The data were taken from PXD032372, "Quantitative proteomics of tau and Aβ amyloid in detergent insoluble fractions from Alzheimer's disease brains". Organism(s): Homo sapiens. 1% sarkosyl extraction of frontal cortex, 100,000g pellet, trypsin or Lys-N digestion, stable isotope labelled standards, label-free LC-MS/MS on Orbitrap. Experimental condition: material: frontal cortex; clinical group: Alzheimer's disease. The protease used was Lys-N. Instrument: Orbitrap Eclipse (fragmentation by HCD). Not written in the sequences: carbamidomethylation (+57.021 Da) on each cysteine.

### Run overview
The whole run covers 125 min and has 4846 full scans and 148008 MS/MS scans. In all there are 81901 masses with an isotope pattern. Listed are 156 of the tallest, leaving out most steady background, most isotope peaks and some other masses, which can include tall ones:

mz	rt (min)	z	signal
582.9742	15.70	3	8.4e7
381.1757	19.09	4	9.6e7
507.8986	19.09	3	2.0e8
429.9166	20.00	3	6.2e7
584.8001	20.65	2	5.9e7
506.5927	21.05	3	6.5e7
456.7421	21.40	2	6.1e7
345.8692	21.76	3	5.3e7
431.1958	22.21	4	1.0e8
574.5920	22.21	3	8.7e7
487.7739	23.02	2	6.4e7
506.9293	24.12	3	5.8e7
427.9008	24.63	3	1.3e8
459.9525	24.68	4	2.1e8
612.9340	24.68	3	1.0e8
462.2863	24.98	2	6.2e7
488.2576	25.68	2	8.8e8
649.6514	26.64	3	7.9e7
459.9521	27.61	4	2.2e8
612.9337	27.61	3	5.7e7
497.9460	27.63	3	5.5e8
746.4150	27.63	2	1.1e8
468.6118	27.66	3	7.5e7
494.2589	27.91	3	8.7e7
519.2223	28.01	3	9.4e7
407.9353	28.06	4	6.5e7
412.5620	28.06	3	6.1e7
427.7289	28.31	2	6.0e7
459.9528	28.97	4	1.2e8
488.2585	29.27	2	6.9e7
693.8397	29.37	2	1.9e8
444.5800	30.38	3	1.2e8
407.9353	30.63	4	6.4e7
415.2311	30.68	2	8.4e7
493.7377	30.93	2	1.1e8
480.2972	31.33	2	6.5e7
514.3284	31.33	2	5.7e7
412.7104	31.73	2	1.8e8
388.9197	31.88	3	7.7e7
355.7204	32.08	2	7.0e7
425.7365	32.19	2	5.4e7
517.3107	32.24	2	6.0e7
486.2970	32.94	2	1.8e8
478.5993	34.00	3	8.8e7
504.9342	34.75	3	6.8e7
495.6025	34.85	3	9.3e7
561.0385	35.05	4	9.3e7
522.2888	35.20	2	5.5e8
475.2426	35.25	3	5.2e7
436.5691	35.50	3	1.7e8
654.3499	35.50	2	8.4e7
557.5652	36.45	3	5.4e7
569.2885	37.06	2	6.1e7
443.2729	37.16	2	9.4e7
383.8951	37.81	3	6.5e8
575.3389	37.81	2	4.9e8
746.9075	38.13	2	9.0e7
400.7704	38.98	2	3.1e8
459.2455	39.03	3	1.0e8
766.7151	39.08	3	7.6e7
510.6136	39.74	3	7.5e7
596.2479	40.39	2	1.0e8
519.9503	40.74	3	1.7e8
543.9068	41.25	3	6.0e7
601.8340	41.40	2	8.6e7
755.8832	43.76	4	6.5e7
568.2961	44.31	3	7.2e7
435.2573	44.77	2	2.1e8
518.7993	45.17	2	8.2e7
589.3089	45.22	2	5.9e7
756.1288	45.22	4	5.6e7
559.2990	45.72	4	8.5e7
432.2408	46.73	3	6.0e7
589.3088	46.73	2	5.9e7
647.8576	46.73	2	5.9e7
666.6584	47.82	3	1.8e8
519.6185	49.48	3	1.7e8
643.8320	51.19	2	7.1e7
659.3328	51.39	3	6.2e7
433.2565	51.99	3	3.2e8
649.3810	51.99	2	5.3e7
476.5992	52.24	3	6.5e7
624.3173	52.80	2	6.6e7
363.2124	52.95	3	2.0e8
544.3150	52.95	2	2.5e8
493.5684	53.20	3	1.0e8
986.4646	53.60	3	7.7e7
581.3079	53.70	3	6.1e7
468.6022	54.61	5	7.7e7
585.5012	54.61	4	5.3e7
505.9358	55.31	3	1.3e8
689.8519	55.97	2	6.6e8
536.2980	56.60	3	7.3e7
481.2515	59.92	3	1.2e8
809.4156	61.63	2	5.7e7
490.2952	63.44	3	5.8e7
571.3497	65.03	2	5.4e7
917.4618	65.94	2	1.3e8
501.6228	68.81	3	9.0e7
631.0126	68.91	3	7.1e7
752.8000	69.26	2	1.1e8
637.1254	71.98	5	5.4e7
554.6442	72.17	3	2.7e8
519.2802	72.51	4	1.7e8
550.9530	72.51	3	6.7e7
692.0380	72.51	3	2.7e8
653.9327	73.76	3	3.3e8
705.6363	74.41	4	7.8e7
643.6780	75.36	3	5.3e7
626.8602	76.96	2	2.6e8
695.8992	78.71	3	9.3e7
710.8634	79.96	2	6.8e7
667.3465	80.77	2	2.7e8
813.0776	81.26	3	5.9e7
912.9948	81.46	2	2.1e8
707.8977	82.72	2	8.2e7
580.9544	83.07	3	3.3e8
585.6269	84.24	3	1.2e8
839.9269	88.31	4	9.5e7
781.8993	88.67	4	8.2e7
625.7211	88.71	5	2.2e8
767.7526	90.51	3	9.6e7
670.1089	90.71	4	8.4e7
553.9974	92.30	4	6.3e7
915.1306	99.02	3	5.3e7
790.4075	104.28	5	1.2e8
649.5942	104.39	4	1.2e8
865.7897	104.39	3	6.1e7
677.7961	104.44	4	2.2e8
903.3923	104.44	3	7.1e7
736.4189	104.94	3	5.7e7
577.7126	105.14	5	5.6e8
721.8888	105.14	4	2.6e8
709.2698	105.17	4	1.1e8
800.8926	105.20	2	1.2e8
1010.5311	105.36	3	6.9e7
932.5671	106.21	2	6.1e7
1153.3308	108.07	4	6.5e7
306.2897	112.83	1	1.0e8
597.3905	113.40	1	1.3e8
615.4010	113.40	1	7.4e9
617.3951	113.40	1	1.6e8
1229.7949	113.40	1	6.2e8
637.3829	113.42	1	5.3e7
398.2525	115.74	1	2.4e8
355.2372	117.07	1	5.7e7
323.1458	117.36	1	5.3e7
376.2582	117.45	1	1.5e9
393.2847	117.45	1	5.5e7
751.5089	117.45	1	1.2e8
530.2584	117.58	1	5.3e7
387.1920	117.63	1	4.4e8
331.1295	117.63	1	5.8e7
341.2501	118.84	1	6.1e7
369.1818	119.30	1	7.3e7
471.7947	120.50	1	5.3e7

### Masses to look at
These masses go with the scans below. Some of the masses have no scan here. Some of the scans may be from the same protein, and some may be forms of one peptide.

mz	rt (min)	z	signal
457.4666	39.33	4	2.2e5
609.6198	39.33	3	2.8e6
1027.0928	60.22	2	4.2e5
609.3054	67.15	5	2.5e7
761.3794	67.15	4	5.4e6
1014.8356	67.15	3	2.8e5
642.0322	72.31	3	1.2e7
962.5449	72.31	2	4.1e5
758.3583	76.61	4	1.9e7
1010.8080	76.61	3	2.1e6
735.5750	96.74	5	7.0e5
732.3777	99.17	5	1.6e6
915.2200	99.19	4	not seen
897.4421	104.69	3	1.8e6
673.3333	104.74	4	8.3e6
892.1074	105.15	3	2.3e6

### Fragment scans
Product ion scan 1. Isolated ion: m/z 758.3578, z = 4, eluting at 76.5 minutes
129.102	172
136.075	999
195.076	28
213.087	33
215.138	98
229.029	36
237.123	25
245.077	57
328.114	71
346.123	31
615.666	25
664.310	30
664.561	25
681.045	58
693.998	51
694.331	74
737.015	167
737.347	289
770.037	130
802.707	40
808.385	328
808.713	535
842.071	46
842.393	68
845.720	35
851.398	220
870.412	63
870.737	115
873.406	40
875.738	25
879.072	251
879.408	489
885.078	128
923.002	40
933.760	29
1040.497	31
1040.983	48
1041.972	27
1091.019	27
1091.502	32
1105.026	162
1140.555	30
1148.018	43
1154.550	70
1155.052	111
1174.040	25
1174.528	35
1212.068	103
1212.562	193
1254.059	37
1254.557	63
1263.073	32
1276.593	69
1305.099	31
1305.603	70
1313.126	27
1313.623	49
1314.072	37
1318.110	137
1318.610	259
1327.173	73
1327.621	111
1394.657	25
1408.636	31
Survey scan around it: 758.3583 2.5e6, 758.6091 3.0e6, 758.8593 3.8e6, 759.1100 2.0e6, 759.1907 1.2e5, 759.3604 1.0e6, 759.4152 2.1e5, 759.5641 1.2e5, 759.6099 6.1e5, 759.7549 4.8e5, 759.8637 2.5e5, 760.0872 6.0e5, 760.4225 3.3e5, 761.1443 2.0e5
Ranking:
#1 KCCTESLVNRRPCFSALEVDETYVP (0.90)
Source protein: Albumin (ALB, P02768)
Peak labels: 215.14 = y2, 1040.50 = b17++, 694.00 = b17+++, 1105.03 = b18++, 737.02 = b18+++, 1154.55 = b19++, 770.04 = b19+++, 1212.07 = b20++, 808.39 = b20+++, 1276.59 = b21++, 851.40 = b21+++, 885.08 = b22+++, 1408.64 = b23++, 694.33 = b11-NH3++, 1318.11 = b22-H2O++, 1318.61 = b22-NH3++, 245.08 = int DE, 328.11 = int DET-H2O, 346.12 = int DET, 136.08 = immonium Y, 737.35 = b18+++ iso1, 808.71 = b20+++ iso1, 1155.05 = b19++ iso1, 1212.56 = b20++ iso1

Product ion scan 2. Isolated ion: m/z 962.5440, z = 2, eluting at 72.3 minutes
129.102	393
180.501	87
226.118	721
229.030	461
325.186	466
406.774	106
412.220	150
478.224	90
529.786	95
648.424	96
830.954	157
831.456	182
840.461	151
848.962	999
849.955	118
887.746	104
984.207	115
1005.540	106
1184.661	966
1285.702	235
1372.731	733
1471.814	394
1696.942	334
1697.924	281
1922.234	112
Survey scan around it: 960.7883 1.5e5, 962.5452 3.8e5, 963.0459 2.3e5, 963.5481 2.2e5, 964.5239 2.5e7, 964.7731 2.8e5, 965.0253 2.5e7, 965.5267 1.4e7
Ranking:
#1 KVPQVSTPTLVEVSRNLG (0.90)
Source protein: Albumin (ALB, P02768)
Peak labels: 1184.66 = y11, 1285.70 = y12, 1372.73 = y13, 1471.81 = y14, 1696.94 = y16, 848.96 = y16++, 840.46 = y16-NH3++, 226.12 = int PQ, 325.19 = int VPQ, 412.22 = int PQVS

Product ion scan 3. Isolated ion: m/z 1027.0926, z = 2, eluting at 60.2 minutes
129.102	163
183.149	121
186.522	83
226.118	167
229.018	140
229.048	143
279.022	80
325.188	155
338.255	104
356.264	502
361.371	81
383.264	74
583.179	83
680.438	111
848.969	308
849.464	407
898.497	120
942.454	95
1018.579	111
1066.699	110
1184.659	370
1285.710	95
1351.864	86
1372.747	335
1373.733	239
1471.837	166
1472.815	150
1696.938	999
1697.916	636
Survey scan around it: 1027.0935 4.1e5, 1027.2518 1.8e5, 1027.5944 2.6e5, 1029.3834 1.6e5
Ranking:
#1 KKVPQVSTPTLVEVSRNLG selected as M+1 (0.90)
Source protein: Albumin (ALB, P02768)
Peak labels: 1184.66 = y11, 1285.71 = y12, 1372.75 = y13, 1471.84 = y14, 1696.94 = y16, 848.97 = y16++, 898.50 = y17++, 356.26 = b3, 680.44 = b6, 338.26 = b3-H2O, 226.12 = int PQ, 325.19 = int VPQ, 849.46 = y16++ iso1

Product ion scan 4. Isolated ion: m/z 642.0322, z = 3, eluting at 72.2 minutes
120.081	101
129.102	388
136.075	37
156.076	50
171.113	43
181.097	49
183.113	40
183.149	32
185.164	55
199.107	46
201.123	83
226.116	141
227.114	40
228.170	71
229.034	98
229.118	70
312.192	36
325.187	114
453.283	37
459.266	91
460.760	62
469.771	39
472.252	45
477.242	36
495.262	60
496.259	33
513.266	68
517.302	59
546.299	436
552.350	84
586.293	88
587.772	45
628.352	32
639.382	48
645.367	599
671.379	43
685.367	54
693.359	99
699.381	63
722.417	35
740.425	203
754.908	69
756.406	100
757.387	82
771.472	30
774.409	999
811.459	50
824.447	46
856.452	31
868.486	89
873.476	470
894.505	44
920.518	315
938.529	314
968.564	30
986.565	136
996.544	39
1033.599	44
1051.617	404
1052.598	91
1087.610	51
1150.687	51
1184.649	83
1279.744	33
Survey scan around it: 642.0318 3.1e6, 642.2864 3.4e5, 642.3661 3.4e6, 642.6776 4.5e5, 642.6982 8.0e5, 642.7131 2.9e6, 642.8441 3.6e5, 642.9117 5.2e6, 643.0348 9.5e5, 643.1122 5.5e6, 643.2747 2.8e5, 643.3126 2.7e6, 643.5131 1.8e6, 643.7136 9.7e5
Ranking:
#1 KVPQVSTPTLVEVSRNLG (0.99)
Source protein: Albumin (ALB, P02768)
Peak labels: 459.27 = y4, 546.30 = y5, 645.37 = y6, 774.41 = y7, 873.48 = y8, 986.57 = y9, 1087.61 = y10, 1184.65 = y11, 228.17 = b2, 453.28 = b4, 552.35 = b5, 639.38 = b6, 740.43 = b7, 938.53 = b9, 469.77 = b9++, 1051.62 = b10, 1150.69 = b11, 811.46 = b15++, 868.49 = b16++, 171.11 = y2-H2O, 756.41 = y7-H2O, 757.39 = y7-NH3, 856.45 = y8-NH3, 968.56 = y9-H2O, 722.42 = b7-H2O, 920.52 = b9-H2O, 460.76 = b9-H2O++, 1033.60 = b10-H2O, 517.30 = b10-H2O++, 181.10 = int TP-H2O, 199.11 = int TP, 201.12 = int VE-CO, 226.12 = int PQ, 229.12 = int VE, 312.19 = int PTL, 325.19 = int VPQ, 472.25 = int EVSR, 513.27 = int PQVST

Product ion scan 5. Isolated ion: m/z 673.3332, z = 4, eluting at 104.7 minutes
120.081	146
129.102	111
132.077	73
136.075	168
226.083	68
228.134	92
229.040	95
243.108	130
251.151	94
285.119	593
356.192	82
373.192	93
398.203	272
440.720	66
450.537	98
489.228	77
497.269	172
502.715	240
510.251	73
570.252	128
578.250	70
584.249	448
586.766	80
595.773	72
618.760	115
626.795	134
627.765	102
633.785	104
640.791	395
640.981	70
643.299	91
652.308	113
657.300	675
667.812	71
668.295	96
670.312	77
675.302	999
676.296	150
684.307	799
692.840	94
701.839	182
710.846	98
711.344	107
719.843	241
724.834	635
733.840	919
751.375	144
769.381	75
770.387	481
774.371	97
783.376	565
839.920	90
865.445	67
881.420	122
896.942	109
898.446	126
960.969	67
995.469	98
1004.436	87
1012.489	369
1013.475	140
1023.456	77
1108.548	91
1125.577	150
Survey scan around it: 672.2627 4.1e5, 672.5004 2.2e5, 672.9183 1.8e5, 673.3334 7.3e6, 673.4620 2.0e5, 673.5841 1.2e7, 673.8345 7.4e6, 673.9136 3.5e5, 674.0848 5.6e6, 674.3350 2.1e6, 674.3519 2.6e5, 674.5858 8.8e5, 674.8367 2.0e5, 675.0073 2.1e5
Ranking:
#1 KRM(+15.99)PCAEDYLSVVLNQLCVLHE (0.99)
Source protein: Albumin (ALB, P02768)
Peak labels: 285.12 = y2, 398.20 = y3, 497.27 = y4, 657.30 = y5, 770.39 = y6, 898.45 = y7, 1012.49 = y8, 1125.58 = y9, 1004.44 = b8, 502.72 = b8++, 584.25 = b9++, 640.79 = b10++, 684.31 = b11++, 733.84 = b12++, 783.38 = b13++, 839.92 = b14++, 896.94 = b15++, 960.97 = b16++, 640.98 = b16+++, 881.42 = y7-NH3, 440.72 = y7-H2O++, 995.47 = y8-NH3, 1108.55 = y9-NH3, 675.30 = b11-H2O++, 724.83 = b12-H2O++, 774.37 = b13-H2O++, 228.13 = int LN, 243.11 = int NQ, 251.15 = int LH, 356.19 = int LNQ, 373.19 = int LCV, 510.25 = int CVLH, 136.08 = immonium Y

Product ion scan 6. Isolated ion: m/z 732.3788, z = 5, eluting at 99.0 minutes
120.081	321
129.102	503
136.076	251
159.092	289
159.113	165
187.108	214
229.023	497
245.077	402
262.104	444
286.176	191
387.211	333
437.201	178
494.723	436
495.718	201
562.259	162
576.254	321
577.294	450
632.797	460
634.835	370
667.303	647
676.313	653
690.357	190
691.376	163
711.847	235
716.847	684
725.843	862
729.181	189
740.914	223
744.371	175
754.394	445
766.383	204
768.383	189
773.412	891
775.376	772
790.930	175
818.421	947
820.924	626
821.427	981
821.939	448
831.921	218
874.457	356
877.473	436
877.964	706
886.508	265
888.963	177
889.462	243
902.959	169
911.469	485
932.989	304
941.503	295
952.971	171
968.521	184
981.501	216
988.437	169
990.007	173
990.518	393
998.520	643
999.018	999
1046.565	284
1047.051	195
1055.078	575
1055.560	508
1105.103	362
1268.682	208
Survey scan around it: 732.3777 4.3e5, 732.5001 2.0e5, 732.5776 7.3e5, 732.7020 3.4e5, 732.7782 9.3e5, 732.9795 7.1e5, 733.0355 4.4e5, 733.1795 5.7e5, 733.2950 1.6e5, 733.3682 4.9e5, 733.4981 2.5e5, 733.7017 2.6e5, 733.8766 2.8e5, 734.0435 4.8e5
Ranking:
#1 KRMPCAEDYLSVVLNQLCVLHEKTPVSDRVT (0.99)
Source protein: Albumin (ALB, P02768)
Peak labels: 577.29 = y5, 773.41 = y7, 387.21 = y7++, 874.46 = y8, 1268.68 = y11, 634.84 = y11++, 691.38 = y12++, 740.91 = y13++, 820.92 = y14++, 877.47 = y15++, 941.50 = y16++, 998.52 = y17++, 1055.08 = y18++, 744.37 = b6, 437.20 = b7++, 988.44 = b8, 494.72 = b8++, 576.25 = b9++, 632.80 = b10++, 676.31 = b11++, 725.84 = b12++, 775.38 = b13++, 831.92 = b14++, 952.97 = b16++, 932.99 = y16-NH3++, 990.01 = y17-NH3++, 1046.57 = y18-NH3++, 667.30 = b11-H2O++, 716.85 = b12-H2O++, 766.38 = b13-H2O++, 159.11 = int SV-CO, 187.11 = int SV, 245.08 = int ED, 286.18 = int SVV, 136.08 = immonium Y, 821.43 = y14++ iso1, 999.02 = y17++ iso1

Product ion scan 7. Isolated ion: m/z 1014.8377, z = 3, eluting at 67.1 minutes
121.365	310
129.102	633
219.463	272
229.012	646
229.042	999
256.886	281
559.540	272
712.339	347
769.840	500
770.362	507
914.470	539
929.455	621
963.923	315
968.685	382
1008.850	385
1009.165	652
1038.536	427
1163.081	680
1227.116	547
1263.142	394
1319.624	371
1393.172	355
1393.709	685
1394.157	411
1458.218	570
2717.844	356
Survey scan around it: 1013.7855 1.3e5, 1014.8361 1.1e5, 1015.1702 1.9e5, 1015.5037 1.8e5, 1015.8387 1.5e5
Ranking:
#1 KEFNAETFTFHADICTLSEKERQIK (0.90)
Source protein: Albumin (ALB, P02768)
Peak labels: 914.47 = y15++, 1038.54 = y17++, 1227.12 = y20++, 1319.62 = y22++, 1393.17 = y23++, 712.34 = b12++, 769.84 = b13++, 129.10 = y1-H2O, 1008.85 = precursor-H2O+++, 1009.17 = precursor-NH3+++

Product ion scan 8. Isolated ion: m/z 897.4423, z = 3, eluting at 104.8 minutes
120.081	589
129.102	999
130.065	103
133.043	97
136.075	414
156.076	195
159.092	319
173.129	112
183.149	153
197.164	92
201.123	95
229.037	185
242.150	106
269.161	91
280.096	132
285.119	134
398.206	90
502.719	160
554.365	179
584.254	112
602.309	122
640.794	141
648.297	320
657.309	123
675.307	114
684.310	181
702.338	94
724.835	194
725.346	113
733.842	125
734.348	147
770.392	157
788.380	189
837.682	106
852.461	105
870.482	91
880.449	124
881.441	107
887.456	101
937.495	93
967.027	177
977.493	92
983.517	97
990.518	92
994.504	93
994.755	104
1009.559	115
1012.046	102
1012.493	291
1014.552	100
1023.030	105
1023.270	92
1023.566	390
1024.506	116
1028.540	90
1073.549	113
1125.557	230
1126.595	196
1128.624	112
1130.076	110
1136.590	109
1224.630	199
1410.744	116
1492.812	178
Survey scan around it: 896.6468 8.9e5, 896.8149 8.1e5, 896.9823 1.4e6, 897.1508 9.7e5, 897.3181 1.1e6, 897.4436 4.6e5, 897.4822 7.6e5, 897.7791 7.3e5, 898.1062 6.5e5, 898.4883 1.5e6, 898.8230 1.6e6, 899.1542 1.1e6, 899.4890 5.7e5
Same neutral mass as scan 5, in a different charge state and at about the same time. Recurring here: that scan's b11++, b12++, y2, y3, y5, y6, y8 and y9.
Ranking:
#1 KRM(+15.99)PCAEDYLSVVLNQLCVLHE (0.99)
Source protein: Albumin (ALB, P02768)
Peak labels: 285.12 = y2, 398.21 = y3, 657.31 = y5, 770.39 = y6, 1012.49 = y8, 1125.56 = y9, 1224.63 = y10, 1410.74 = y12, 502.72 = b8++, 584.25 = b9++, 640.79 = b10++, 684.31 = b11++, 733.84 = b12++, 880.45 = y7-H2O, 675.31 = b11-H2O++, 724.84 = b12-H2O++, 133.04 = immonium C(cam), 136.08 = immonium Y, 734.35 = b12++ iso1

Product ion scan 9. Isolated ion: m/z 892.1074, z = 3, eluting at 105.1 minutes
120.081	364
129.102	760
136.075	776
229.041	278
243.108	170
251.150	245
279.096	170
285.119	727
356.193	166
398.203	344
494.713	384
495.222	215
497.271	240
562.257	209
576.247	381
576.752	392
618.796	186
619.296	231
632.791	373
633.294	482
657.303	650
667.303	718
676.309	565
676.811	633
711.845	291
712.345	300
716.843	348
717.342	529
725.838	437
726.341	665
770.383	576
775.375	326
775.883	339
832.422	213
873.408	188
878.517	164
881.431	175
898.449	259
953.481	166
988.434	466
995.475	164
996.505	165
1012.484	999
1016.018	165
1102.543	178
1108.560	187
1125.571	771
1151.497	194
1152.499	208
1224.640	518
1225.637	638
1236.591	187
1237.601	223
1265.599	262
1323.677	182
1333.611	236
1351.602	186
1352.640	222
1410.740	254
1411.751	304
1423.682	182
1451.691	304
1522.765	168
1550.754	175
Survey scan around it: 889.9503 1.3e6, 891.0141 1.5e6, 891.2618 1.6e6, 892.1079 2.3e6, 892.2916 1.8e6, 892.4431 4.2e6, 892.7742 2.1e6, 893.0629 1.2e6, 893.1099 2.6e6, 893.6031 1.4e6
Relative to scan 5, this peptide measures about 16.00 Da lighter. The peaks in common include scan 5's y2, y3, y4, y5, y6, y7, y8 and y9. Moved by the same mass, divided by the ion's charge: that scan's b8 to 988.43, b8++ to 494.71, b9++ to 576.25, b10++ to 632.79, b11++ to 676.31.
Ranking:
#1 KRMPCAEDYLSVVLNQLCVLHE (0.99)
Source protein: Albumin (ALB, P02768)
Peak labels: 285.12 = y2, 398.20 = y3, 497.27 = y4, 657.30 = y5, 770.38 = y6, 898.45 = y7, 1012.48 = y8, 1125.57 = y9, 1224.64 = y10, 1410.74 = y12, 873.41 = b7, 988.43 = b8, 494.71 = b8++, 1151.50 = b9, 576.25 = b9++, 632.79 = b10++, 1351.60 = b11, 676.31 = b11++, 725.84 = b12++, 775.38 = b13++, 995.48 = y8-NH3, 1108.56 = y9-NH3, 1333.61 = b11-H2O, 667.30 = b11-H2O++, 716.84 = b12-H2O++, 243.11 = int NQ, 251.15 = int LH, 279.10 = int DY, 356.19 = int LNQ, 136.08 = immonium Y, 576.75 = b9++ iso1, 633.29 = b10++ iso1, 676.81 = b11++ iso1, 717.34 = b12-H2O++ iso1, 726.34 = b12++ iso1, 775.88 = b13++ iso1, 1152.50 = b9 iso1, 1225.64 = y10 iso1, 1411.75 = y12 iso1

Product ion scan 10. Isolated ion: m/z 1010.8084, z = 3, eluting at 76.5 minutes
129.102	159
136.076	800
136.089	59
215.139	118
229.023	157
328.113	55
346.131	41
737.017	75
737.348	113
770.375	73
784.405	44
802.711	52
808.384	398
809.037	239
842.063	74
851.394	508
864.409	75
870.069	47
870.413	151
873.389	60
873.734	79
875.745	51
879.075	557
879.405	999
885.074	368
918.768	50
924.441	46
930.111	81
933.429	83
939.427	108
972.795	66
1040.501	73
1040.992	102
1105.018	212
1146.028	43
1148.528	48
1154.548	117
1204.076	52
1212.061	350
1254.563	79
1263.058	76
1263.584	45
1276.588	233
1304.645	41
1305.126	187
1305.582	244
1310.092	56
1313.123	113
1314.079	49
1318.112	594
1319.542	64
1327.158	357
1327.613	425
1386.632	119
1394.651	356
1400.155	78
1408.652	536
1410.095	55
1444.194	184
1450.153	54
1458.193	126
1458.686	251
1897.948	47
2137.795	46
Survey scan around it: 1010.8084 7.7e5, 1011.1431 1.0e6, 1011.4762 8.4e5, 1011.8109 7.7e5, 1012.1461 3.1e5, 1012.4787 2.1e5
Same neutral mass as scan 1, in a different charge state and at about the same time. Shared peaks include scan 1's b17++, b18++, b19++, b20++, b21++, b23++ and y2.
Ranking:
#1 KCCTESLVNRRPCFSALEVDETYVP (0.90)
Source protein: Albumin (ALB, P02768)
Peak labels: 215.14 = y2, 1040.50 = b17++, 1105.02 = b18++, 1154.55 = b19++, 1212.06 = b20++, 1276.59 = b21++, 1408.65 = b23++, 1458.19 = b24++, 933.43 = y8-H2O, 939.43 = b15-H2O++, 1146.03 = b19-NH3++, 1318.11 = b22-H2O++, 1400.16 = b23-NH3++, 136.08 = immonium Y, 1458.69 = b24++ iso1

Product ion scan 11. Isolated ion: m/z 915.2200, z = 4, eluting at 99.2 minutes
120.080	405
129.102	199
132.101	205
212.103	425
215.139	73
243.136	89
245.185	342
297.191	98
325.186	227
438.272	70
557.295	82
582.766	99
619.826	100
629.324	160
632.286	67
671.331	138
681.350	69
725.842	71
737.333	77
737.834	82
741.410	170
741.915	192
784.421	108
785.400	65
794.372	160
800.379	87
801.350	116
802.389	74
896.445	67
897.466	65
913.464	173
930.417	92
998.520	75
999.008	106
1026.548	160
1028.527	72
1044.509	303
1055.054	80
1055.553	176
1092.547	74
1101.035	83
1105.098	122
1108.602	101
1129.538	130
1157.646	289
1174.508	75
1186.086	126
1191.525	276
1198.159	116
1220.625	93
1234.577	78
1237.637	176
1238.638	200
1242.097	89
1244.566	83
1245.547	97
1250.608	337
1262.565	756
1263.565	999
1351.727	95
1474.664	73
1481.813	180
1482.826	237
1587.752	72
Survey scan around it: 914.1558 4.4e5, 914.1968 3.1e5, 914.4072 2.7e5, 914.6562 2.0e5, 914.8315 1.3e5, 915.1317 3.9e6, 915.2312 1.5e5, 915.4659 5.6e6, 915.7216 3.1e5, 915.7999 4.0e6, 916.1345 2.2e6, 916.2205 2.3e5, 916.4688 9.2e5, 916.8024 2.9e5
The same neutral mass as scan 6, in a different charge state and at about the same time. The peaks in common include scan 6's b12++, y17++ and y18++.
Ranking:
#1 KRMPCAEDYLSVVLNQLCVLHEKTPVSDRVT (0.60)
Source protein: Albumin (ALB, P02768), if the peptide is right
Peak labels: 998.52 = y17++, 1055.05 = y18++, 725.84 = b12++, 557.30 = y10-H2O++, 1055.55 = y18++ iso1
Likely interfering peptide: KDATNVGDEGGFAPNILENKEGLELL, charge 3, m/z 915.13; its peaks: 132.10 = y1, 245.19 = y2, 629.32 = b6, 930.42 = b9, 1157.65 = y10, 1191.53 = b12, 1262.57 = b13, 1481.81 = y13

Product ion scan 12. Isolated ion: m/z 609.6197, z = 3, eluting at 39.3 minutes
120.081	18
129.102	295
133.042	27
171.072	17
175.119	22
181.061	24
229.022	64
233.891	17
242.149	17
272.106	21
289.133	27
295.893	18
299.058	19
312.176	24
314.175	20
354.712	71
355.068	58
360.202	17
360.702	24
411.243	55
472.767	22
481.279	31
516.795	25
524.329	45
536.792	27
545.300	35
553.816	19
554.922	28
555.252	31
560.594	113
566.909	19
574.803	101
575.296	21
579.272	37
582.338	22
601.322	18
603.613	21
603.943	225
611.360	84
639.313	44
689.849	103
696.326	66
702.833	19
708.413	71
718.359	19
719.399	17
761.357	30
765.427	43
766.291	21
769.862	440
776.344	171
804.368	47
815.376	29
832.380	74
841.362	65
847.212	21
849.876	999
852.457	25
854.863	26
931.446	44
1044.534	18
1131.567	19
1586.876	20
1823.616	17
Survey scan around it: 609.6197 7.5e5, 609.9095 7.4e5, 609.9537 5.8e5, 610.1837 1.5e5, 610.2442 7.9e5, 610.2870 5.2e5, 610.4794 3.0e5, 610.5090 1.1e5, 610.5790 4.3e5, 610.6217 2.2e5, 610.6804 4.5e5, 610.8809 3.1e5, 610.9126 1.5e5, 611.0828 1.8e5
Ranking:
#1 KCCTESLVNRRPCF (0.99)
Source protein: Albumin (ALB, P02768)
Peak labels: 579.27 = y4, 574.80 = y9++, 689.85 = y11++, 769.86 = y12++, 849.88 = y13++, 289.13 = b2, 766.29 = b6, 832.38 = y6-NH3, 931.45 = y7-NH3, 1044.53 = y8-NH3, 1131.57 = y9-NH3, 761.36 = y12-NH3++, 841.36 = y13-NH3++, 272.11 = b2-NH3, 603.61 = precursor-H2O+++, 603.94 = precursor-NH3+++, 120.08 = immonium F, 133.04 = immonium C(cam)

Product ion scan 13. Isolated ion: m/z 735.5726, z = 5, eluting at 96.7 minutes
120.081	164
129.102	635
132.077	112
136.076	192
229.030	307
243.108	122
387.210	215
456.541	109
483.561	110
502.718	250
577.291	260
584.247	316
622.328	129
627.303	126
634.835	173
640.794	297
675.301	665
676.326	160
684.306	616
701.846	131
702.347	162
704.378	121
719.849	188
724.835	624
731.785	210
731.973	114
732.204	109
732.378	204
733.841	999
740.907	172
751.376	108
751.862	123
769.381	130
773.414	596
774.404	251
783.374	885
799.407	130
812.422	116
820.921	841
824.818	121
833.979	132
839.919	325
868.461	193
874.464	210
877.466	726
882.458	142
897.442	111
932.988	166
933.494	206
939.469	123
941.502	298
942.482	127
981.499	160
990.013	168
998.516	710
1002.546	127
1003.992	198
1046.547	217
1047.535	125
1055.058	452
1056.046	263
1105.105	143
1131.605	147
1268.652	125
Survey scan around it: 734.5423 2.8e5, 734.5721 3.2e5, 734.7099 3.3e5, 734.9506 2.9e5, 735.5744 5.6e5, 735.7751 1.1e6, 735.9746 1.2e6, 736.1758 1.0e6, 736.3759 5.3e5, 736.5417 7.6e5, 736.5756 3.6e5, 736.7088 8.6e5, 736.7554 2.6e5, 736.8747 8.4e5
Against scan 6, this peptide measures about 15.97 Da heavier. The peaks in common include that scan's y8, y11++, y13++, y14++, y15++, y16++, y17++ and y18++. Shifted by that mass, divided by the ion's charge: that scan's b8++ to 502.72, b9++ to 584.25, b10++ to 640.79, b11++ to 684.31, b12++ to 733.84.
Ranking:
#1 KRM(+15.99)PCAEDYLSVVLNQLCVLHEKTPVSDRVT (0.99)
Source protein: Albumin (ALB, P02768)
Peak labels: 577.29 = y5, 773.41 = y7, 387.21 = y7++, 874.46 = y8, 1002.55 = y9, 1131.61 = y10, 1268.65 = y11, 634.84 = y11++, 740.91 = y13++, 820.92 = y14++, 877.47 = y15++, 941.50 = y16++, 998.52 = y17++, 1055.06 = y18++, 502.72 = b8++, 584.25 = b9++, 640.79 = b10++, 684.31 = b11++, 456.54 = b11+++, 733.84 = b12++, 783.37 = b13++, 839.92 = b14++, 812.42 = y14-NH3++, 868.46 = y15-H2O++, 932.99 = y16-NH3++, 990.01 = y17-NH3++, 1046.55 = y18-NH3++, 675.30 = b11-H2O++, 724.84 = b12-H2O++, 731.97 = precursor-H2O^5, 243.11 = int NQ, 136.08 = immonium Y, 933.49 = y16-NH3++ iso1

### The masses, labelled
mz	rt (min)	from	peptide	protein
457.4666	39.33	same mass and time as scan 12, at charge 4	KCCTESLVNRRPCF	ALB
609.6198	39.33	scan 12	KCCTESLVNRRPCF	ALB
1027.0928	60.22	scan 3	KKVPQVSTPTLVEVSRNLG selected as M+1	ALB
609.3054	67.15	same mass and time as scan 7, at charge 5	KEFNAETFTFHADICTLSEKERQIK	ALB
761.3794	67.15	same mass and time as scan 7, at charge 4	KEFNAETFTFHADICTLSEKERQIK	ALB
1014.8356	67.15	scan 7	KEFNAETFTFHADICTLSEKERQIK	ALB
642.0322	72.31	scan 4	KVPQVSTPTLVEVSRNLG	ALB
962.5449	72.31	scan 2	KVPQVSTPTLVEVSRNLG	ALB
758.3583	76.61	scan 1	KCCTESLVNRRPCFSALEVDETYVP	ALB
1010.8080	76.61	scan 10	KCCTESLVNRRPCFSALEVDETYVP	ALB
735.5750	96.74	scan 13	KRM(+15.99)PCAEDYLSVVLNQLCVLHEKTPVSDRVT	ALB
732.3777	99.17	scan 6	KRMPCAEDYLSVVLNQLCVLHEKTPVSDRVT	ALB
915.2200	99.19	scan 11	KRMPCAEDYLSVVLNQLCVLHEKTPVSDRVT (uncertain)	ALB, if the peptide is right
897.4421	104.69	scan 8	KRM(+15.99)PCAEDYLSVVLNQLCVLHE	ALB
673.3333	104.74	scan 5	KRM(+15.99)PCAEDYLSVVLNQLCVLHE	ALB
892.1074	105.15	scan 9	KRMPCAEDYLSVVLNQLCVLHE	ALB

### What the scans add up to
- Scans 1, 2, 3, 4, 5, 6, 7, 8, 9, 10, 12 and 13: 7 peptides of Albumin (ALB, P02768). These scans cover residues 437-455 and 468-548 of its 609 residues. Scan 11 may belong here too.